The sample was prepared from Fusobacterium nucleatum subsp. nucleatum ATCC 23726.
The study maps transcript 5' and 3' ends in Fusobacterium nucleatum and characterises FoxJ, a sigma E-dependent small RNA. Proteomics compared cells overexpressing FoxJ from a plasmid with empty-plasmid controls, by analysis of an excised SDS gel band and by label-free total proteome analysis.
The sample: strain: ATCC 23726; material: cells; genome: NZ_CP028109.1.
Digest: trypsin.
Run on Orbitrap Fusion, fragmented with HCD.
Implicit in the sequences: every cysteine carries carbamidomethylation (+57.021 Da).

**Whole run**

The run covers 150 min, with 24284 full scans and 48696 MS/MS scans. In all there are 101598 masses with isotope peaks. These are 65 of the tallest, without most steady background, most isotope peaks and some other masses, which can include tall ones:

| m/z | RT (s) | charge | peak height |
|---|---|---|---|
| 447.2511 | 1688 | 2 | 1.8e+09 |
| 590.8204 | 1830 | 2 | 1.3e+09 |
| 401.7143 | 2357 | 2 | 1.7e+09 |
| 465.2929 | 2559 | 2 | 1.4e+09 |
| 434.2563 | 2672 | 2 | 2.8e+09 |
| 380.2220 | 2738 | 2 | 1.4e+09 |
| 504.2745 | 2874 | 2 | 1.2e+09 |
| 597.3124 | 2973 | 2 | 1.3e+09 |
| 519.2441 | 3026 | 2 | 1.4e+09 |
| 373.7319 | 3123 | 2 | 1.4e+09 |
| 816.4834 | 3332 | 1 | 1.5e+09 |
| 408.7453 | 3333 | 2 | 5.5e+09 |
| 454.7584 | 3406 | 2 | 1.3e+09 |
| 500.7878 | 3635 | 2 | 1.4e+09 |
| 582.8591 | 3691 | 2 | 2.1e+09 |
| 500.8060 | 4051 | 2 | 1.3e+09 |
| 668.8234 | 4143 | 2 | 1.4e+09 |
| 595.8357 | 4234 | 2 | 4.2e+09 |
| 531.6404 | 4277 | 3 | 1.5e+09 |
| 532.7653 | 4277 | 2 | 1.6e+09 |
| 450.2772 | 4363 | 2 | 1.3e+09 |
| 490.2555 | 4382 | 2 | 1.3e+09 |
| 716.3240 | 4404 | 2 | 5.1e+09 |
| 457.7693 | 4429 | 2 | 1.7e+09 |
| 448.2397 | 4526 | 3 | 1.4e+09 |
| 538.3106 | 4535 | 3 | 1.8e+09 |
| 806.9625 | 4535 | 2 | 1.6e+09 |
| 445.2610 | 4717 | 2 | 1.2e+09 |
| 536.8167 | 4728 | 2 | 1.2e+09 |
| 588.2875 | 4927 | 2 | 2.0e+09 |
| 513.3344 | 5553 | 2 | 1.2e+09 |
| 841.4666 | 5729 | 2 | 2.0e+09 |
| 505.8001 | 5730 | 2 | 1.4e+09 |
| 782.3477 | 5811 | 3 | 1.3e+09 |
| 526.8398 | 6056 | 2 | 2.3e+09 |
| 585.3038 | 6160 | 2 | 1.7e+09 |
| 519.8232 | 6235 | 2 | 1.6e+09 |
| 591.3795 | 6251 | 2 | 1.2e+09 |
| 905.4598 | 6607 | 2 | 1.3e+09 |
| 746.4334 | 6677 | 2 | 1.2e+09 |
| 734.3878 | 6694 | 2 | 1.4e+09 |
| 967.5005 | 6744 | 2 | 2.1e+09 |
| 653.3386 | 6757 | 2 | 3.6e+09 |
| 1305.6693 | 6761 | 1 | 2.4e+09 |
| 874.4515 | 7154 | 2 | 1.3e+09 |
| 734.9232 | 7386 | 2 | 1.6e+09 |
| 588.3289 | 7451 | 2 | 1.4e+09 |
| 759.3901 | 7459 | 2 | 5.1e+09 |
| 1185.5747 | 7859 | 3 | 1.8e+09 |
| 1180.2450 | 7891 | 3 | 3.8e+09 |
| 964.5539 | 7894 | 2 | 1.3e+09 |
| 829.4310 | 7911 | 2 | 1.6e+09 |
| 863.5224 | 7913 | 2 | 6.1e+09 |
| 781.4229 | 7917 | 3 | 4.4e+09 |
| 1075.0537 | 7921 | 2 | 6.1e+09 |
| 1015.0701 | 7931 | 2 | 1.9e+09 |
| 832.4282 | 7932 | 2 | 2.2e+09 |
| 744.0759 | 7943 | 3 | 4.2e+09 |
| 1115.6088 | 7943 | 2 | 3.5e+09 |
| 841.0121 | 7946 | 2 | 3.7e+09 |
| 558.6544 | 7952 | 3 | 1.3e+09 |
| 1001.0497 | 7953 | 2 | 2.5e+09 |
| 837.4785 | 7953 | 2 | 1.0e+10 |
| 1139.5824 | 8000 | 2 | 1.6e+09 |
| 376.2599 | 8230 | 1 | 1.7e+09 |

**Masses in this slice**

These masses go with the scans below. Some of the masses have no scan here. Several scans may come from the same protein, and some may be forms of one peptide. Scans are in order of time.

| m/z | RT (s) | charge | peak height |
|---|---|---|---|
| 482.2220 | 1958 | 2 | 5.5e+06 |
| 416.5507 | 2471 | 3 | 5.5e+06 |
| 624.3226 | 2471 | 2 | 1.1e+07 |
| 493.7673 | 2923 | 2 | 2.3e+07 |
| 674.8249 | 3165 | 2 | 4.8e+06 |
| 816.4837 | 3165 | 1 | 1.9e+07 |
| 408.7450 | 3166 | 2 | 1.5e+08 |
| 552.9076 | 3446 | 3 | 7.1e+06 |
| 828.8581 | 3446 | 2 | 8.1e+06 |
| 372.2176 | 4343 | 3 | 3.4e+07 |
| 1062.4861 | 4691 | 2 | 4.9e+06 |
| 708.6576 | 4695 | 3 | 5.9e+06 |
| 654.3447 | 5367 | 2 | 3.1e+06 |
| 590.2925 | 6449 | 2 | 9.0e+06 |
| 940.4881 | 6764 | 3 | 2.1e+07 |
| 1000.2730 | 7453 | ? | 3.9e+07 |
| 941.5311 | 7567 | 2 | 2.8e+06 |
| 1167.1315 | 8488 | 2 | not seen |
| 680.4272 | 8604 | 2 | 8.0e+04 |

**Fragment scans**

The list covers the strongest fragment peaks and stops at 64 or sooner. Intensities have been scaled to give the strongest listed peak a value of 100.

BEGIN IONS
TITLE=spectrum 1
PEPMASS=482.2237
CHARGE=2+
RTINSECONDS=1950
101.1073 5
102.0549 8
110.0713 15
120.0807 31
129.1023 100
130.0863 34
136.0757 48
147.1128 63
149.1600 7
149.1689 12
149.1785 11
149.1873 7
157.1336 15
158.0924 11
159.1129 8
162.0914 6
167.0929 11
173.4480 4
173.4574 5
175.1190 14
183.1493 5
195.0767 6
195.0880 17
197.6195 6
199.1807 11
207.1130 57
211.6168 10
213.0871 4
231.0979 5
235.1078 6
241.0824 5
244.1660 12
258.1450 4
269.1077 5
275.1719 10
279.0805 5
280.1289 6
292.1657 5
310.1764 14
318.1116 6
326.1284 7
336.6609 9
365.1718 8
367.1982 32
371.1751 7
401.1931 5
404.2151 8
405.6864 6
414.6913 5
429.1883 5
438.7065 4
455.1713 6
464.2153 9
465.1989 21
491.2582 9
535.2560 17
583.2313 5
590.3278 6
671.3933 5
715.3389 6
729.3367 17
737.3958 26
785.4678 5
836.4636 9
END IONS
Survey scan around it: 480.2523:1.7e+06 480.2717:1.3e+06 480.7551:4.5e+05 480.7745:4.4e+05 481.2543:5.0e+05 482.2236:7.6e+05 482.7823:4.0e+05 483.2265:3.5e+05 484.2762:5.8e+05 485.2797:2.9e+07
Top candidate: SFGHMEGAK [0.99]
From: Isoprenyl transferase (uppS, Q8RE08)
Fragment assignments: 101.1073 imm(K) | 102.0549 imm(E) | 110.0713 imm(H) | 120.0807 imm(F) | 129.1023 y1-H2O | 130.0863 y1-NH3 | 147.1128 y1 | 207.1130 a2 | 235.1078 b2 | 258.1450 y3-NH3 | 275.1719 y3 | 318.1116 int MEG | 326.1284 int GHM | 336.6609 y6++ | 365.1718 y7++ | 401.1931 a4 | 404.2151 y4 | 429.1883 b4 | 438.7065 y8++ | 455.1713 int GHME | 535.2560 y5 | 729.3367 y7

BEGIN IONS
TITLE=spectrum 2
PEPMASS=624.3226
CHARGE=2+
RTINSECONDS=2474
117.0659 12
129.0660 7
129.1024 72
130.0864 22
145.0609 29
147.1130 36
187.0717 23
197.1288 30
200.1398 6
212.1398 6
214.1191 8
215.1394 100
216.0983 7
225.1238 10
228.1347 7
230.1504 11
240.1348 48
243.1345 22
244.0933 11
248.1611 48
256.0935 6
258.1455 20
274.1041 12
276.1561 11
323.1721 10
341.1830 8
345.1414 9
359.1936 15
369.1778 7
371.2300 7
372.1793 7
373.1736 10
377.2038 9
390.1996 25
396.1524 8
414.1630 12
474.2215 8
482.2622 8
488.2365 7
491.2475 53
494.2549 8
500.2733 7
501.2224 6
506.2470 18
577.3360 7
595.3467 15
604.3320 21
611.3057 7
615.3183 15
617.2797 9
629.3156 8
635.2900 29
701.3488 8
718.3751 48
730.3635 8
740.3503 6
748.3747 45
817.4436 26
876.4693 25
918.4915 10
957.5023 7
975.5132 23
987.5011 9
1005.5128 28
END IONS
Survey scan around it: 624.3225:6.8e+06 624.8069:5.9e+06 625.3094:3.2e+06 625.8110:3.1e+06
Top candidate: EIEKLEEETK [0.99]
From: Isoprenyl transferase (uppS, Q8RE08)
Fragment assignments: 129.1024 y1-H2O | 130.0864 y1-NH3 | 147.1130 y1 | 215.1394 a2 | 225.1238 b2-H2O | 230.1504 y2-H2O | 240.1348 int EK-H2O | 243.1345 b2 | 248.1611 y2 | 258.1455 int EK | 359.1936 y3-H2O | 371.2300 int IEK | 372.1793 b3 | 377.2038 y3 | 482.2622 b4-H2O | 488.2365 y4-H2O | 494.2549 y8-H2O++ | 500.2733 b4 | 501.2224 int LEEE | 506.2470 y4 | 595.3467 b5-H2O | 615.3183 precursor-H2O++ | 617.2797 y5-H2O | 635.2900 y5 | 730.3635 y6-H2O | 748.3747 y6 | 876.4693 y7 | 987.5011 y8-H2O | 1005.5128 y8
Likely interfering peptide: SGEGTVNITNEK [z=2] - 145.0609 b2 | 274.1041 b3 | 276.1561 y2 | 390.1996 y3 | 491.2475 y4 | 604.3320 y5 | 718.3751 y6 | 817.4436 y7 | 918.4915 y8 | 975.5132 y9

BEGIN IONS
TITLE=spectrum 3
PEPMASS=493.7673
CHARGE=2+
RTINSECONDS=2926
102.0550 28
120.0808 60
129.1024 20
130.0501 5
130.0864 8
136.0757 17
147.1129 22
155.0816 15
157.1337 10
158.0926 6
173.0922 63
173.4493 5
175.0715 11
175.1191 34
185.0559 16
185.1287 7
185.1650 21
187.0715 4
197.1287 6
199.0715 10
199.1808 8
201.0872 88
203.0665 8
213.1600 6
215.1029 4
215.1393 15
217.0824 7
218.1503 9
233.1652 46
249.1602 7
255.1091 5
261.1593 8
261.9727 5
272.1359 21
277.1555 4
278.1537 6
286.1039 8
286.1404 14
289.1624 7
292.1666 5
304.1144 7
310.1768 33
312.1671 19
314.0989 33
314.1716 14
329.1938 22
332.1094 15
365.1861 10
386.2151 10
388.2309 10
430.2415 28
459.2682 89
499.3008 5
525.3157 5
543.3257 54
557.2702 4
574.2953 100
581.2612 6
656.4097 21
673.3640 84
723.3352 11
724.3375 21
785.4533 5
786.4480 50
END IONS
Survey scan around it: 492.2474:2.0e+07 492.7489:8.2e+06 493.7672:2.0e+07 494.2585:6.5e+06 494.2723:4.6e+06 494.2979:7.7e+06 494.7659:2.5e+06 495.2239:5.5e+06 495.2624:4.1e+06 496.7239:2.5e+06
Top candidate: AEIVDAVNR [0.99]
From: Isoprenyl transferase (uppS, Q8RE08)
Fragment assignments: 102.0550 imm(E) | 158.0926 y1-NH3 | 173.0922 a2 | 175.1191 y1 | 185.1650 int IV-CO | 187.0715 int DA | 201.0872 b2 | 213.1600 int IV | 215.1029 int VD | 272.1359 y2-NH3 | 286.1404 int VDA | 289.1624 y2 | 314.1716 b3 | 388.2309 y3 | 459.2682 y4 | 557.2702 y5-NH3 | 574.2953 y5 | 673.3640 y6 | 786.4480 y7

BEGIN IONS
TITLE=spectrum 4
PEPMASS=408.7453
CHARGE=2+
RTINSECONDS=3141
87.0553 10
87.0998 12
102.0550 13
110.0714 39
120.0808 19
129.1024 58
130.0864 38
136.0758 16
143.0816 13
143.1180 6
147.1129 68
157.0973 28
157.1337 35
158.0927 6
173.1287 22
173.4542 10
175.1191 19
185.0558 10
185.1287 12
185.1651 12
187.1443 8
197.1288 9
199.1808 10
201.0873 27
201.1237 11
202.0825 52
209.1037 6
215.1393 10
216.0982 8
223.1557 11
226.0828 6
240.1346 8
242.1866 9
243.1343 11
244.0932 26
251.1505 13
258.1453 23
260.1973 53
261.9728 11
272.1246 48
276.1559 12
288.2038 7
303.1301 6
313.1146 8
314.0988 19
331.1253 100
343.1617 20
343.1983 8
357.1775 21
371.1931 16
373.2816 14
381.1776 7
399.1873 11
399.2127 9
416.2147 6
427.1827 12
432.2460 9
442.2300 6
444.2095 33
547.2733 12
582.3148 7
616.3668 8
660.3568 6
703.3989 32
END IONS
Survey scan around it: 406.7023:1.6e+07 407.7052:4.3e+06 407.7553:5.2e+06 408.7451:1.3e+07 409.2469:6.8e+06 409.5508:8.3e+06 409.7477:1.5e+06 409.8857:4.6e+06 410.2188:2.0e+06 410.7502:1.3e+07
Top candidate: ISNELLK [0.95]
From: Glycogen synthase (glgA, Q8RF65)
Fragment assignments: 87.0553 imm(N) | 102.0550 imm(E) | 129.1024 y1-H2O | 130.0864 y1-NH3 | 147.1129 y1 | 173.1287 a2 | 201.1237 b2 | 242.1866 y2-H2O | 260.1973 y2 | 313.1146 int SNE-H2O | 331.1253 int SNE | 343.1983 y6-H2O++ | 357.1775 int NEL | 373.2816 y3 | 416.2147 a4 | 427.1827 b4-NH3 | 444.2095 b4 | 616.3668 y5 | 703.3989 y6

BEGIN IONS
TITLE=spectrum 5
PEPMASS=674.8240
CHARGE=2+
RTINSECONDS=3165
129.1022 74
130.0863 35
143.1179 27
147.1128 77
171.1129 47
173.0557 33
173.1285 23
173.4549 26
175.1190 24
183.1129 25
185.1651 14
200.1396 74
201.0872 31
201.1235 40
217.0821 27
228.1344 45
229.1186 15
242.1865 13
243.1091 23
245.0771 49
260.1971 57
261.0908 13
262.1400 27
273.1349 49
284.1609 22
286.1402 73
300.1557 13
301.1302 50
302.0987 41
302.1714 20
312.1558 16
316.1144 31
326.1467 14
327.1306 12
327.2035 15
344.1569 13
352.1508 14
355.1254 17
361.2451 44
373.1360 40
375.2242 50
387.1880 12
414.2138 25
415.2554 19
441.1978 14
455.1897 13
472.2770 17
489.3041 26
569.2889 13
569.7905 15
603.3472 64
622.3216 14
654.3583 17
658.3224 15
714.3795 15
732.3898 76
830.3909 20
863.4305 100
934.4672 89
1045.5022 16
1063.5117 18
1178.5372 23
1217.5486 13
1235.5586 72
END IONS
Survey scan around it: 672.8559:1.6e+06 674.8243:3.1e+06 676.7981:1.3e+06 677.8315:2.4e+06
Top candidate: IGDEAMENQTLK [0.99]
From: Cupin domain protein (HMPREF0397_0644, D5RBQ9)
Fragment assignments: 129.1022 y1-H2O | 130.0863 y1-NH3 | 143.1179 a2 | 147.1128 y1 | 171.1129 b2 | 173.0557 int GD | 201.0872 int EA | 217.0821 int DE-CO | 242.1865 y2-H2O | 243.1091 int NQ | 245.0771 int DE | 260.1971 y2 | 261.0908 int ME | 286.1402 b3 | 302.0987 int GDE | 316.1144 int DEA | 326.1467 int NQT-H2O | 344.1569 int NQT | 361.2451 y3 | 373.1360 int GDEA | 472.2770 y4-NH3 | 489.3041 y4 | 603.3472 y5 | 714.3795 y6-H2O | 732.3898 y6 | 863.4305 y7 | 934.4672 y8 | 1045.5022 y9-H2O | 1063.5117 y9 | 1178.5372 y10 | 1217.5486 y11-H2O | 1235.5586 y11

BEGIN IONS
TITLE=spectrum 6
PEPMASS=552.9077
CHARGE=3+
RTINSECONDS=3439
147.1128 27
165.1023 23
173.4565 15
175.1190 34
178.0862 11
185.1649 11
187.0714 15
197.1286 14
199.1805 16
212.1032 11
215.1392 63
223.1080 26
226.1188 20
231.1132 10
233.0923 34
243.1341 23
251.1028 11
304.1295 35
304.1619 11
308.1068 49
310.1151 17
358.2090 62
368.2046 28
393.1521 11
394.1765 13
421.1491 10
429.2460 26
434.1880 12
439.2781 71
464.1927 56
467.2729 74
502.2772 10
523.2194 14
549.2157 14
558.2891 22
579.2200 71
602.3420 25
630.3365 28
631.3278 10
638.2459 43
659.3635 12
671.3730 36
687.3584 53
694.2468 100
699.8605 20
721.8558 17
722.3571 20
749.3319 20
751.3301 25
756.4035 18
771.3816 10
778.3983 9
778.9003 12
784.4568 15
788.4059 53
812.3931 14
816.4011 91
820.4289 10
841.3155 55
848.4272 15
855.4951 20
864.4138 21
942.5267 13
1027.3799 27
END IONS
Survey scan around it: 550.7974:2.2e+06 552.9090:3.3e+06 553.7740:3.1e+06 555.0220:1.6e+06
Top candidate: RPNVYGEFDDCER [0.99]
From: Glycogen synthase (glgA, Q8RF65)
Fragment assignments: 175.1190 y1 | 304.1619 y2 | 368.2046 b3 | 439.2781 a4 | 464.1927 y3 | 467.2729 b4 | 579.2200 y4 | 602.3420 a5 | 630.3365 b5 | 659.3635 a6 | 687.3584 b6 | 694.2468 y5 | 788.4059 a7 | 816.4011 b7 | 841.3155 y6 | 1027.3799 y8

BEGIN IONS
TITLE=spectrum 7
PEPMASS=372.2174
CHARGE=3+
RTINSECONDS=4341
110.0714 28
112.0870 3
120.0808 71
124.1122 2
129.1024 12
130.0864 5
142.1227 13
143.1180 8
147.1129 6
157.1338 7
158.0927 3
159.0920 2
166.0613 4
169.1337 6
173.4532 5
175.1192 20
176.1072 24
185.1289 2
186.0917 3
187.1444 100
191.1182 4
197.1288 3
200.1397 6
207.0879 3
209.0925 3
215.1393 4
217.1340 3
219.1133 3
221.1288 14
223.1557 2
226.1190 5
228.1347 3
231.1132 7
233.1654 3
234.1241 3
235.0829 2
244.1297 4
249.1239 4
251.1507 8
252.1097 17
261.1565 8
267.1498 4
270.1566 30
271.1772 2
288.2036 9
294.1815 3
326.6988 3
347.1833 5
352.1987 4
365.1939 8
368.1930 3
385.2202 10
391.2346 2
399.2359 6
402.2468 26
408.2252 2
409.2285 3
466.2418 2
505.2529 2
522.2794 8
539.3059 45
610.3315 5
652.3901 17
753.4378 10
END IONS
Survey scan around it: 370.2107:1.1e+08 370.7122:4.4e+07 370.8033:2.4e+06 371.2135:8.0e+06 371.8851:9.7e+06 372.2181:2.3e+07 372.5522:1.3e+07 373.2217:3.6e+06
Top candidate: TIFTIHNLR [0.99]
From: Glycogen synthase (glgA, Q8RF65)
Fragment assignments: 110.0714 imm(H) | 112.0870 imm(R-NH3) | 120.0808 imm(F) | 158.0927 y1-NH3 | 175.1192 y1 | 187.1444 a2 | 197.1288 b2-H2O | 200.1397 int NL-CO | 215.1393 b2 | 221.1288 int FT-CO | 223.1557 int IH-CO | 228.1347 int NL | 231.1132 int FT-H2O | 249.1239 int FT | 251.1507 int IH | 252.1097 int HN | 270.1566 y4++ | 271.1772 y2-NH3 | 288.2036 y2 | 326.6988 y5++ | 352.1987 int TIH | 365.1939 int IHN | 385.2202 y3-NH3 | 402.2468 y3 | 466.2418 int TIHN | 522.2794 y4-NH3 | 539.3059 y4 | 652.3901 y5 | 753.4378 y6

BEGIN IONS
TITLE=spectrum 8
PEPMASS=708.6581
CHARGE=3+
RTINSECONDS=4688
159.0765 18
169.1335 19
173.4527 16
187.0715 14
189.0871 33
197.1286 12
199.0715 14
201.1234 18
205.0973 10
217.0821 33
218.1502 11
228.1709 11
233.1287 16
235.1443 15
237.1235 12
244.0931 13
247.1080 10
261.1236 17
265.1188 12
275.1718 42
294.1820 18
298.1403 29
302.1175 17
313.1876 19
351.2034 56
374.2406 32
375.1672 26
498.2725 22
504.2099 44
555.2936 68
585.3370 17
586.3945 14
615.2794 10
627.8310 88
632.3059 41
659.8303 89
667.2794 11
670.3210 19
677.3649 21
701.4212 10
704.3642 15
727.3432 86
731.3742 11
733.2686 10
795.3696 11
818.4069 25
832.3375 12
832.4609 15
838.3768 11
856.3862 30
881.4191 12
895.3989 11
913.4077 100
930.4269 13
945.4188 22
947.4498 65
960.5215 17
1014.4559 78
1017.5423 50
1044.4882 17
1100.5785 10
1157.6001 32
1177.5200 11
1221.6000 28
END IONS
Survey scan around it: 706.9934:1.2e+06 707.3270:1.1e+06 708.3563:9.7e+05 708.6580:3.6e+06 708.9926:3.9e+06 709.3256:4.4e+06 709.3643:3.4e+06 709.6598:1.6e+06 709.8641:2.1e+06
Top candidate: DTVKPYNEYTGEGDGFGFK [0.99]
From: Glycogen synthase (glgA, Q8RF65)
Fragment assignments: 159.0765 int TG | 187.0715 int GE | 189.0871 a2 | 199.0715 b2-H2O | 201.1234 int TV | 205.0973 int GF | 217.0821 b2 | 228.1709 int VK | 233.1287 int PY-CO | 237.1235 int YT-CO | 244.0931 int NE | 247.1080 int YT-H2O | 261.1236 int PY | 265.1188 int YT | 294.1820 y2 | 298.1403 b3-H2O | 351.2034 y3 | 375.1672 int PYN | 498.2725 y4 | 504.2099 int PYNE | 555.2936 y5 | 670.3210 y6 | 704.3642 b6 | 727.3432 y7 | 818.4069 b7 | 838.3768 y8-H2O | 856.3862 y8 | 895.3989 y9-H2O | 913.4077 y9 | 930.4269 b8-NH3 | 947.4498 b8 | 1014.4559 y10 | 1177.5200 y11
Likely interfering peptide: VPGM[+15.9949]GGAMDLVVGAK [z=2] - 197.1286 b2 | 218.1502 y2 | 275.1718 y3 | 374.2406 y4 | 586.3945 y6 | 701.4212 y7 | 832.3375 b9 | 832.4609 y8 | 945.4188 b10 | 960.5215 y10 | 1017.5423 y11 | 1044.4882 b11 | 1221.6000 y13

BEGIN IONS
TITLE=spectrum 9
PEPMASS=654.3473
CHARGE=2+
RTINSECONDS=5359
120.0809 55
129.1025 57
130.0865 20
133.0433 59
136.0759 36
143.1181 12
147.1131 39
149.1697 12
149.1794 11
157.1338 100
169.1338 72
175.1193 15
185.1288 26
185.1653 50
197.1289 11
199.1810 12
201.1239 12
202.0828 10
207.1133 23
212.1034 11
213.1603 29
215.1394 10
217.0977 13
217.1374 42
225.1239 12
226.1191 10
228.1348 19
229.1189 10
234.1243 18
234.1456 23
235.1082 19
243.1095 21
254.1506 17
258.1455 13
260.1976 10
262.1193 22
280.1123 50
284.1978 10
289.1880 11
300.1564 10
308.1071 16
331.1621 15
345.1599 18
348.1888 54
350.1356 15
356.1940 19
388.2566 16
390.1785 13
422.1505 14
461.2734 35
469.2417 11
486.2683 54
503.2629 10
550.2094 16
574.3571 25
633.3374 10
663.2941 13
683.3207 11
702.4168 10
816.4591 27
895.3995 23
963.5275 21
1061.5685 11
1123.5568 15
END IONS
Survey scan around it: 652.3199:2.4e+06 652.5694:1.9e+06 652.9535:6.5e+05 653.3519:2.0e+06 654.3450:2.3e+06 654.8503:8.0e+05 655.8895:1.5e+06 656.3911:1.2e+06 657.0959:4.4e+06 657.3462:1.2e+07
Top candidate: AICFNQLINSK [0.90]
From: Cupin domain protein (HMPREF0397_0644, D5RBQ9)
Fragment assignments: 120.0809 imm(F) | 129.1025 y1-H2O | 130.0865 y1-NH3 | 133.0433 imm(C(cam)) | 147.1131 y1 | 157.1338 a2 | 185.1288 b2 | 234.1456 y2 | 331.1621 y3-NH3 | 345.1599 b3 | 348.1888 y3 | 356.1940 int NQL | 390.1785 int FNQ | 422.1505 int CFN | 461.2734 y4 | 503.2629 int FNQL | 550.2094 int CFNQ | 574.3571 y5 | 702.4168 y6 | 816.4591 y7 | 963.5275 y8 | 1123.5568 y9

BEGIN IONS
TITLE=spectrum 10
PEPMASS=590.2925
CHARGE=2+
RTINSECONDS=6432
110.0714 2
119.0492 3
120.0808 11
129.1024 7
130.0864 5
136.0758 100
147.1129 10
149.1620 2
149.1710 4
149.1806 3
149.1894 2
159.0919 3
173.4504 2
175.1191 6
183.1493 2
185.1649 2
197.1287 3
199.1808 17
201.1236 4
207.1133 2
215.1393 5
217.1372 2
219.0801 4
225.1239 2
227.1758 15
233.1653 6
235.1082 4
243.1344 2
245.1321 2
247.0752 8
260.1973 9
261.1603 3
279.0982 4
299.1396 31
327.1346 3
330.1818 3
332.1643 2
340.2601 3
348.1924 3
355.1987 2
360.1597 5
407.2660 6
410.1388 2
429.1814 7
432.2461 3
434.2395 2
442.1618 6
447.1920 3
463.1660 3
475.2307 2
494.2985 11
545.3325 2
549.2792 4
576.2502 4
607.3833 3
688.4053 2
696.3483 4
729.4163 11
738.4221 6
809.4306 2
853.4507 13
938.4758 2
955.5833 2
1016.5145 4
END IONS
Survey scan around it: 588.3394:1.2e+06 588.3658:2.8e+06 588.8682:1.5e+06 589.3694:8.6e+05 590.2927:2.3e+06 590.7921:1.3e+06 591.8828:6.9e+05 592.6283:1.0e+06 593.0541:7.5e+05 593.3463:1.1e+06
Top candidate: YYDMISFLK [0.99]
From: Glycogen synthase (glgA, Q8RF65)
Fragment assignments: 120.0808 imm(F) | 129.1024 y1-H2O | 130.0864 y1-NH3 | 136.0758 imm(Y) | 147.1129 y1 | 201.1236 int IS | 207.1133 int SF-CO | 217.1372 int MI-CO | 219.0801 int DM-CO | 233.1653 int FL-CO | 235.1082 int SF | 245.1321 int MI | 247.0752 int DM | 260.1973 y2 | 261.1603 int FL | 279.0982 int YD | 299.1396 a2 | 327.1346 b2 | 330.1818 int ISF-H2O | 332.1643 int MIS | 348.1924 int ISF | 360.1597 int DMI | 407.2660 y3 | 410.1388 int YDM | 442.1618 b3 | 447.1920 int DMIS | 494.2985 y4 | 607.3833 y5 | 738.4221 y6 | 853.4507 y7 | 1016.5145 y8

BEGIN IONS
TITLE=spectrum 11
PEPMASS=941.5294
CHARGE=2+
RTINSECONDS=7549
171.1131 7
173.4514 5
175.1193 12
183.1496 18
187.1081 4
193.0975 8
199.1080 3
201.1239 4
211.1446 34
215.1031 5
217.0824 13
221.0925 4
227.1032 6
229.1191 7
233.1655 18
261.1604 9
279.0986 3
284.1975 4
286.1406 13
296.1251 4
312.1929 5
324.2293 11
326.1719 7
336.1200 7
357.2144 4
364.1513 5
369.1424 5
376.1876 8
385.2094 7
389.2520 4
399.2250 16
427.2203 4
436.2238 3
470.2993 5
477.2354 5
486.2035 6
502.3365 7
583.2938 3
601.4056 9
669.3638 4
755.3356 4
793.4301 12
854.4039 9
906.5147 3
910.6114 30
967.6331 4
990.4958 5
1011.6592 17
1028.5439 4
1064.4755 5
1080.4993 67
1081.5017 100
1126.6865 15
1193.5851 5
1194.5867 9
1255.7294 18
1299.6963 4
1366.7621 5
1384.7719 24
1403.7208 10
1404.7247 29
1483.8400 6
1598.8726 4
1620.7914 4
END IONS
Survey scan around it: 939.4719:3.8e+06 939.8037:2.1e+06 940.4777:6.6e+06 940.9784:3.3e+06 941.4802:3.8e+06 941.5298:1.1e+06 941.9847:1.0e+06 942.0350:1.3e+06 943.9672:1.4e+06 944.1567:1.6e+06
Top candidate: LGLDVEEDTPLVVIITR [0.99]
From: a variant or close relative of Glycogen synthase (glgA, Q8RF65)
Fragment assignments: 171.1131 b2 | 175.1193 y1 | 284.1975 b3 | 286.1406 int GLD | 312.1929 int TPL | 385.2094 int GLDV | 389.2520 y3 | 399.2250 b4 | 427.2203 int DTPL | 502.3365 y4 | 601.4056 y5 | 910.6114 y8 | 1011.6592 y9 | 1126.6865 y10 | 1255.7294 y11 | 1366.7621 y12-H2O | 1384.7719 y12 | 1483.8400 y13 | 1598.8726 y14

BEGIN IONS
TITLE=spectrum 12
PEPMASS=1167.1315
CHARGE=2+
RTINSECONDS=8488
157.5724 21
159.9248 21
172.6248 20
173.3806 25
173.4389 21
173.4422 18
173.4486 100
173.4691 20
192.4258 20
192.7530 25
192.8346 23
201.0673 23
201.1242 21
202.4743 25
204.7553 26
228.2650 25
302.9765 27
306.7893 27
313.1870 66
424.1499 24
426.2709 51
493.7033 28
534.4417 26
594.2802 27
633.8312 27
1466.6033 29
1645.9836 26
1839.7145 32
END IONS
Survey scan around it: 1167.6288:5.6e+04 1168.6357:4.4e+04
Top candidate: not identified

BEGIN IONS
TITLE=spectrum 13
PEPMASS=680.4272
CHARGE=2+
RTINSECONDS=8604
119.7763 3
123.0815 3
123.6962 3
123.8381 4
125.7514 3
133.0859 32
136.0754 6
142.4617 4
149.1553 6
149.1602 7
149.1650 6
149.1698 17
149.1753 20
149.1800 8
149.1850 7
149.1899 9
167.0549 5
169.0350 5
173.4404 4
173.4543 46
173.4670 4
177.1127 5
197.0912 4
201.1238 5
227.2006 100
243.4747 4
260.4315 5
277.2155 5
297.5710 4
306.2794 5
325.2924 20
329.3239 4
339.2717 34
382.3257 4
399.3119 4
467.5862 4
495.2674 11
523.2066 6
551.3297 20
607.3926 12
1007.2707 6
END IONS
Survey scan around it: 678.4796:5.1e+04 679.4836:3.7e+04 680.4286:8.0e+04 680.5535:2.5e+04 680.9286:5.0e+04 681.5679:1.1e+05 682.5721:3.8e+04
Top candidate: unidentified

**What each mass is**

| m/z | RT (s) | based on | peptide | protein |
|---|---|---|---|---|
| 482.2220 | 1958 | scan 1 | SFGHMEGAK | uppS |
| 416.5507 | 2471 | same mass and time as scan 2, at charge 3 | EIEKLEEETK | uppS |
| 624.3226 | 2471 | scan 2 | EIEKLEEETK | uppS |
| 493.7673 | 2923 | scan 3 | AEIVDAVNR | uppS |
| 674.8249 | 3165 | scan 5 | IGDEAMENQTLK | Cupin domain protein (D5RBQ9) |
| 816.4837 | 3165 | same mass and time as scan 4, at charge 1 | ISNELLK | glgA |
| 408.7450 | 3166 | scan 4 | ISNELLK | glgA |
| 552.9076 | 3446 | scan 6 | RPNVYGEFDDCER | glgA |
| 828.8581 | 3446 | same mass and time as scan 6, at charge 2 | RPNVYGEFDDCER | glgA |
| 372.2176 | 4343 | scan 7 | TIFTIHNLR | glgA |
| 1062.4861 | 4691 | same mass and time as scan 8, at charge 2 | DTVKPYNEYTGEGDGFGFK | glgA |
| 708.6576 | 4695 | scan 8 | DTVKPYNEYTGEGDGFGFK | glgA |
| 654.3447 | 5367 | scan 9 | AICFNQLINSK | Cupin domain protein (D5RBQ9) |
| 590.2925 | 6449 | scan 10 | YYDMISFLK | glgA |
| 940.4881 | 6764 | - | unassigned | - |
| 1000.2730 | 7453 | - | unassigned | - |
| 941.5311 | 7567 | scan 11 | LGLDVEEDTPLVVIITR | a variant or close relative of glgA |
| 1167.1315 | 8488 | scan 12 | unassigned | - |
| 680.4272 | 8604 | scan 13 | unassigned | - |

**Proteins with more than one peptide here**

- Scans 1, 2 and 3: 3 peptides of Isoprenyl transferase (uppS, Q8RE08). These scans cover residues 28-36, 111-120 and 137-145 of its 230 residues.
- Scans 4, 6, 7, 8, 10 and 11: 6 peptides of Glycogen synthase (glgA, Q8RF65) or of its close relatives.
- Scans 5 and 9: 2 peptides of Cupin domain protein (HMPREF0397_0644, D5RBQ9). These scans cover residues 9-19 and 107-118 of its 222 residues.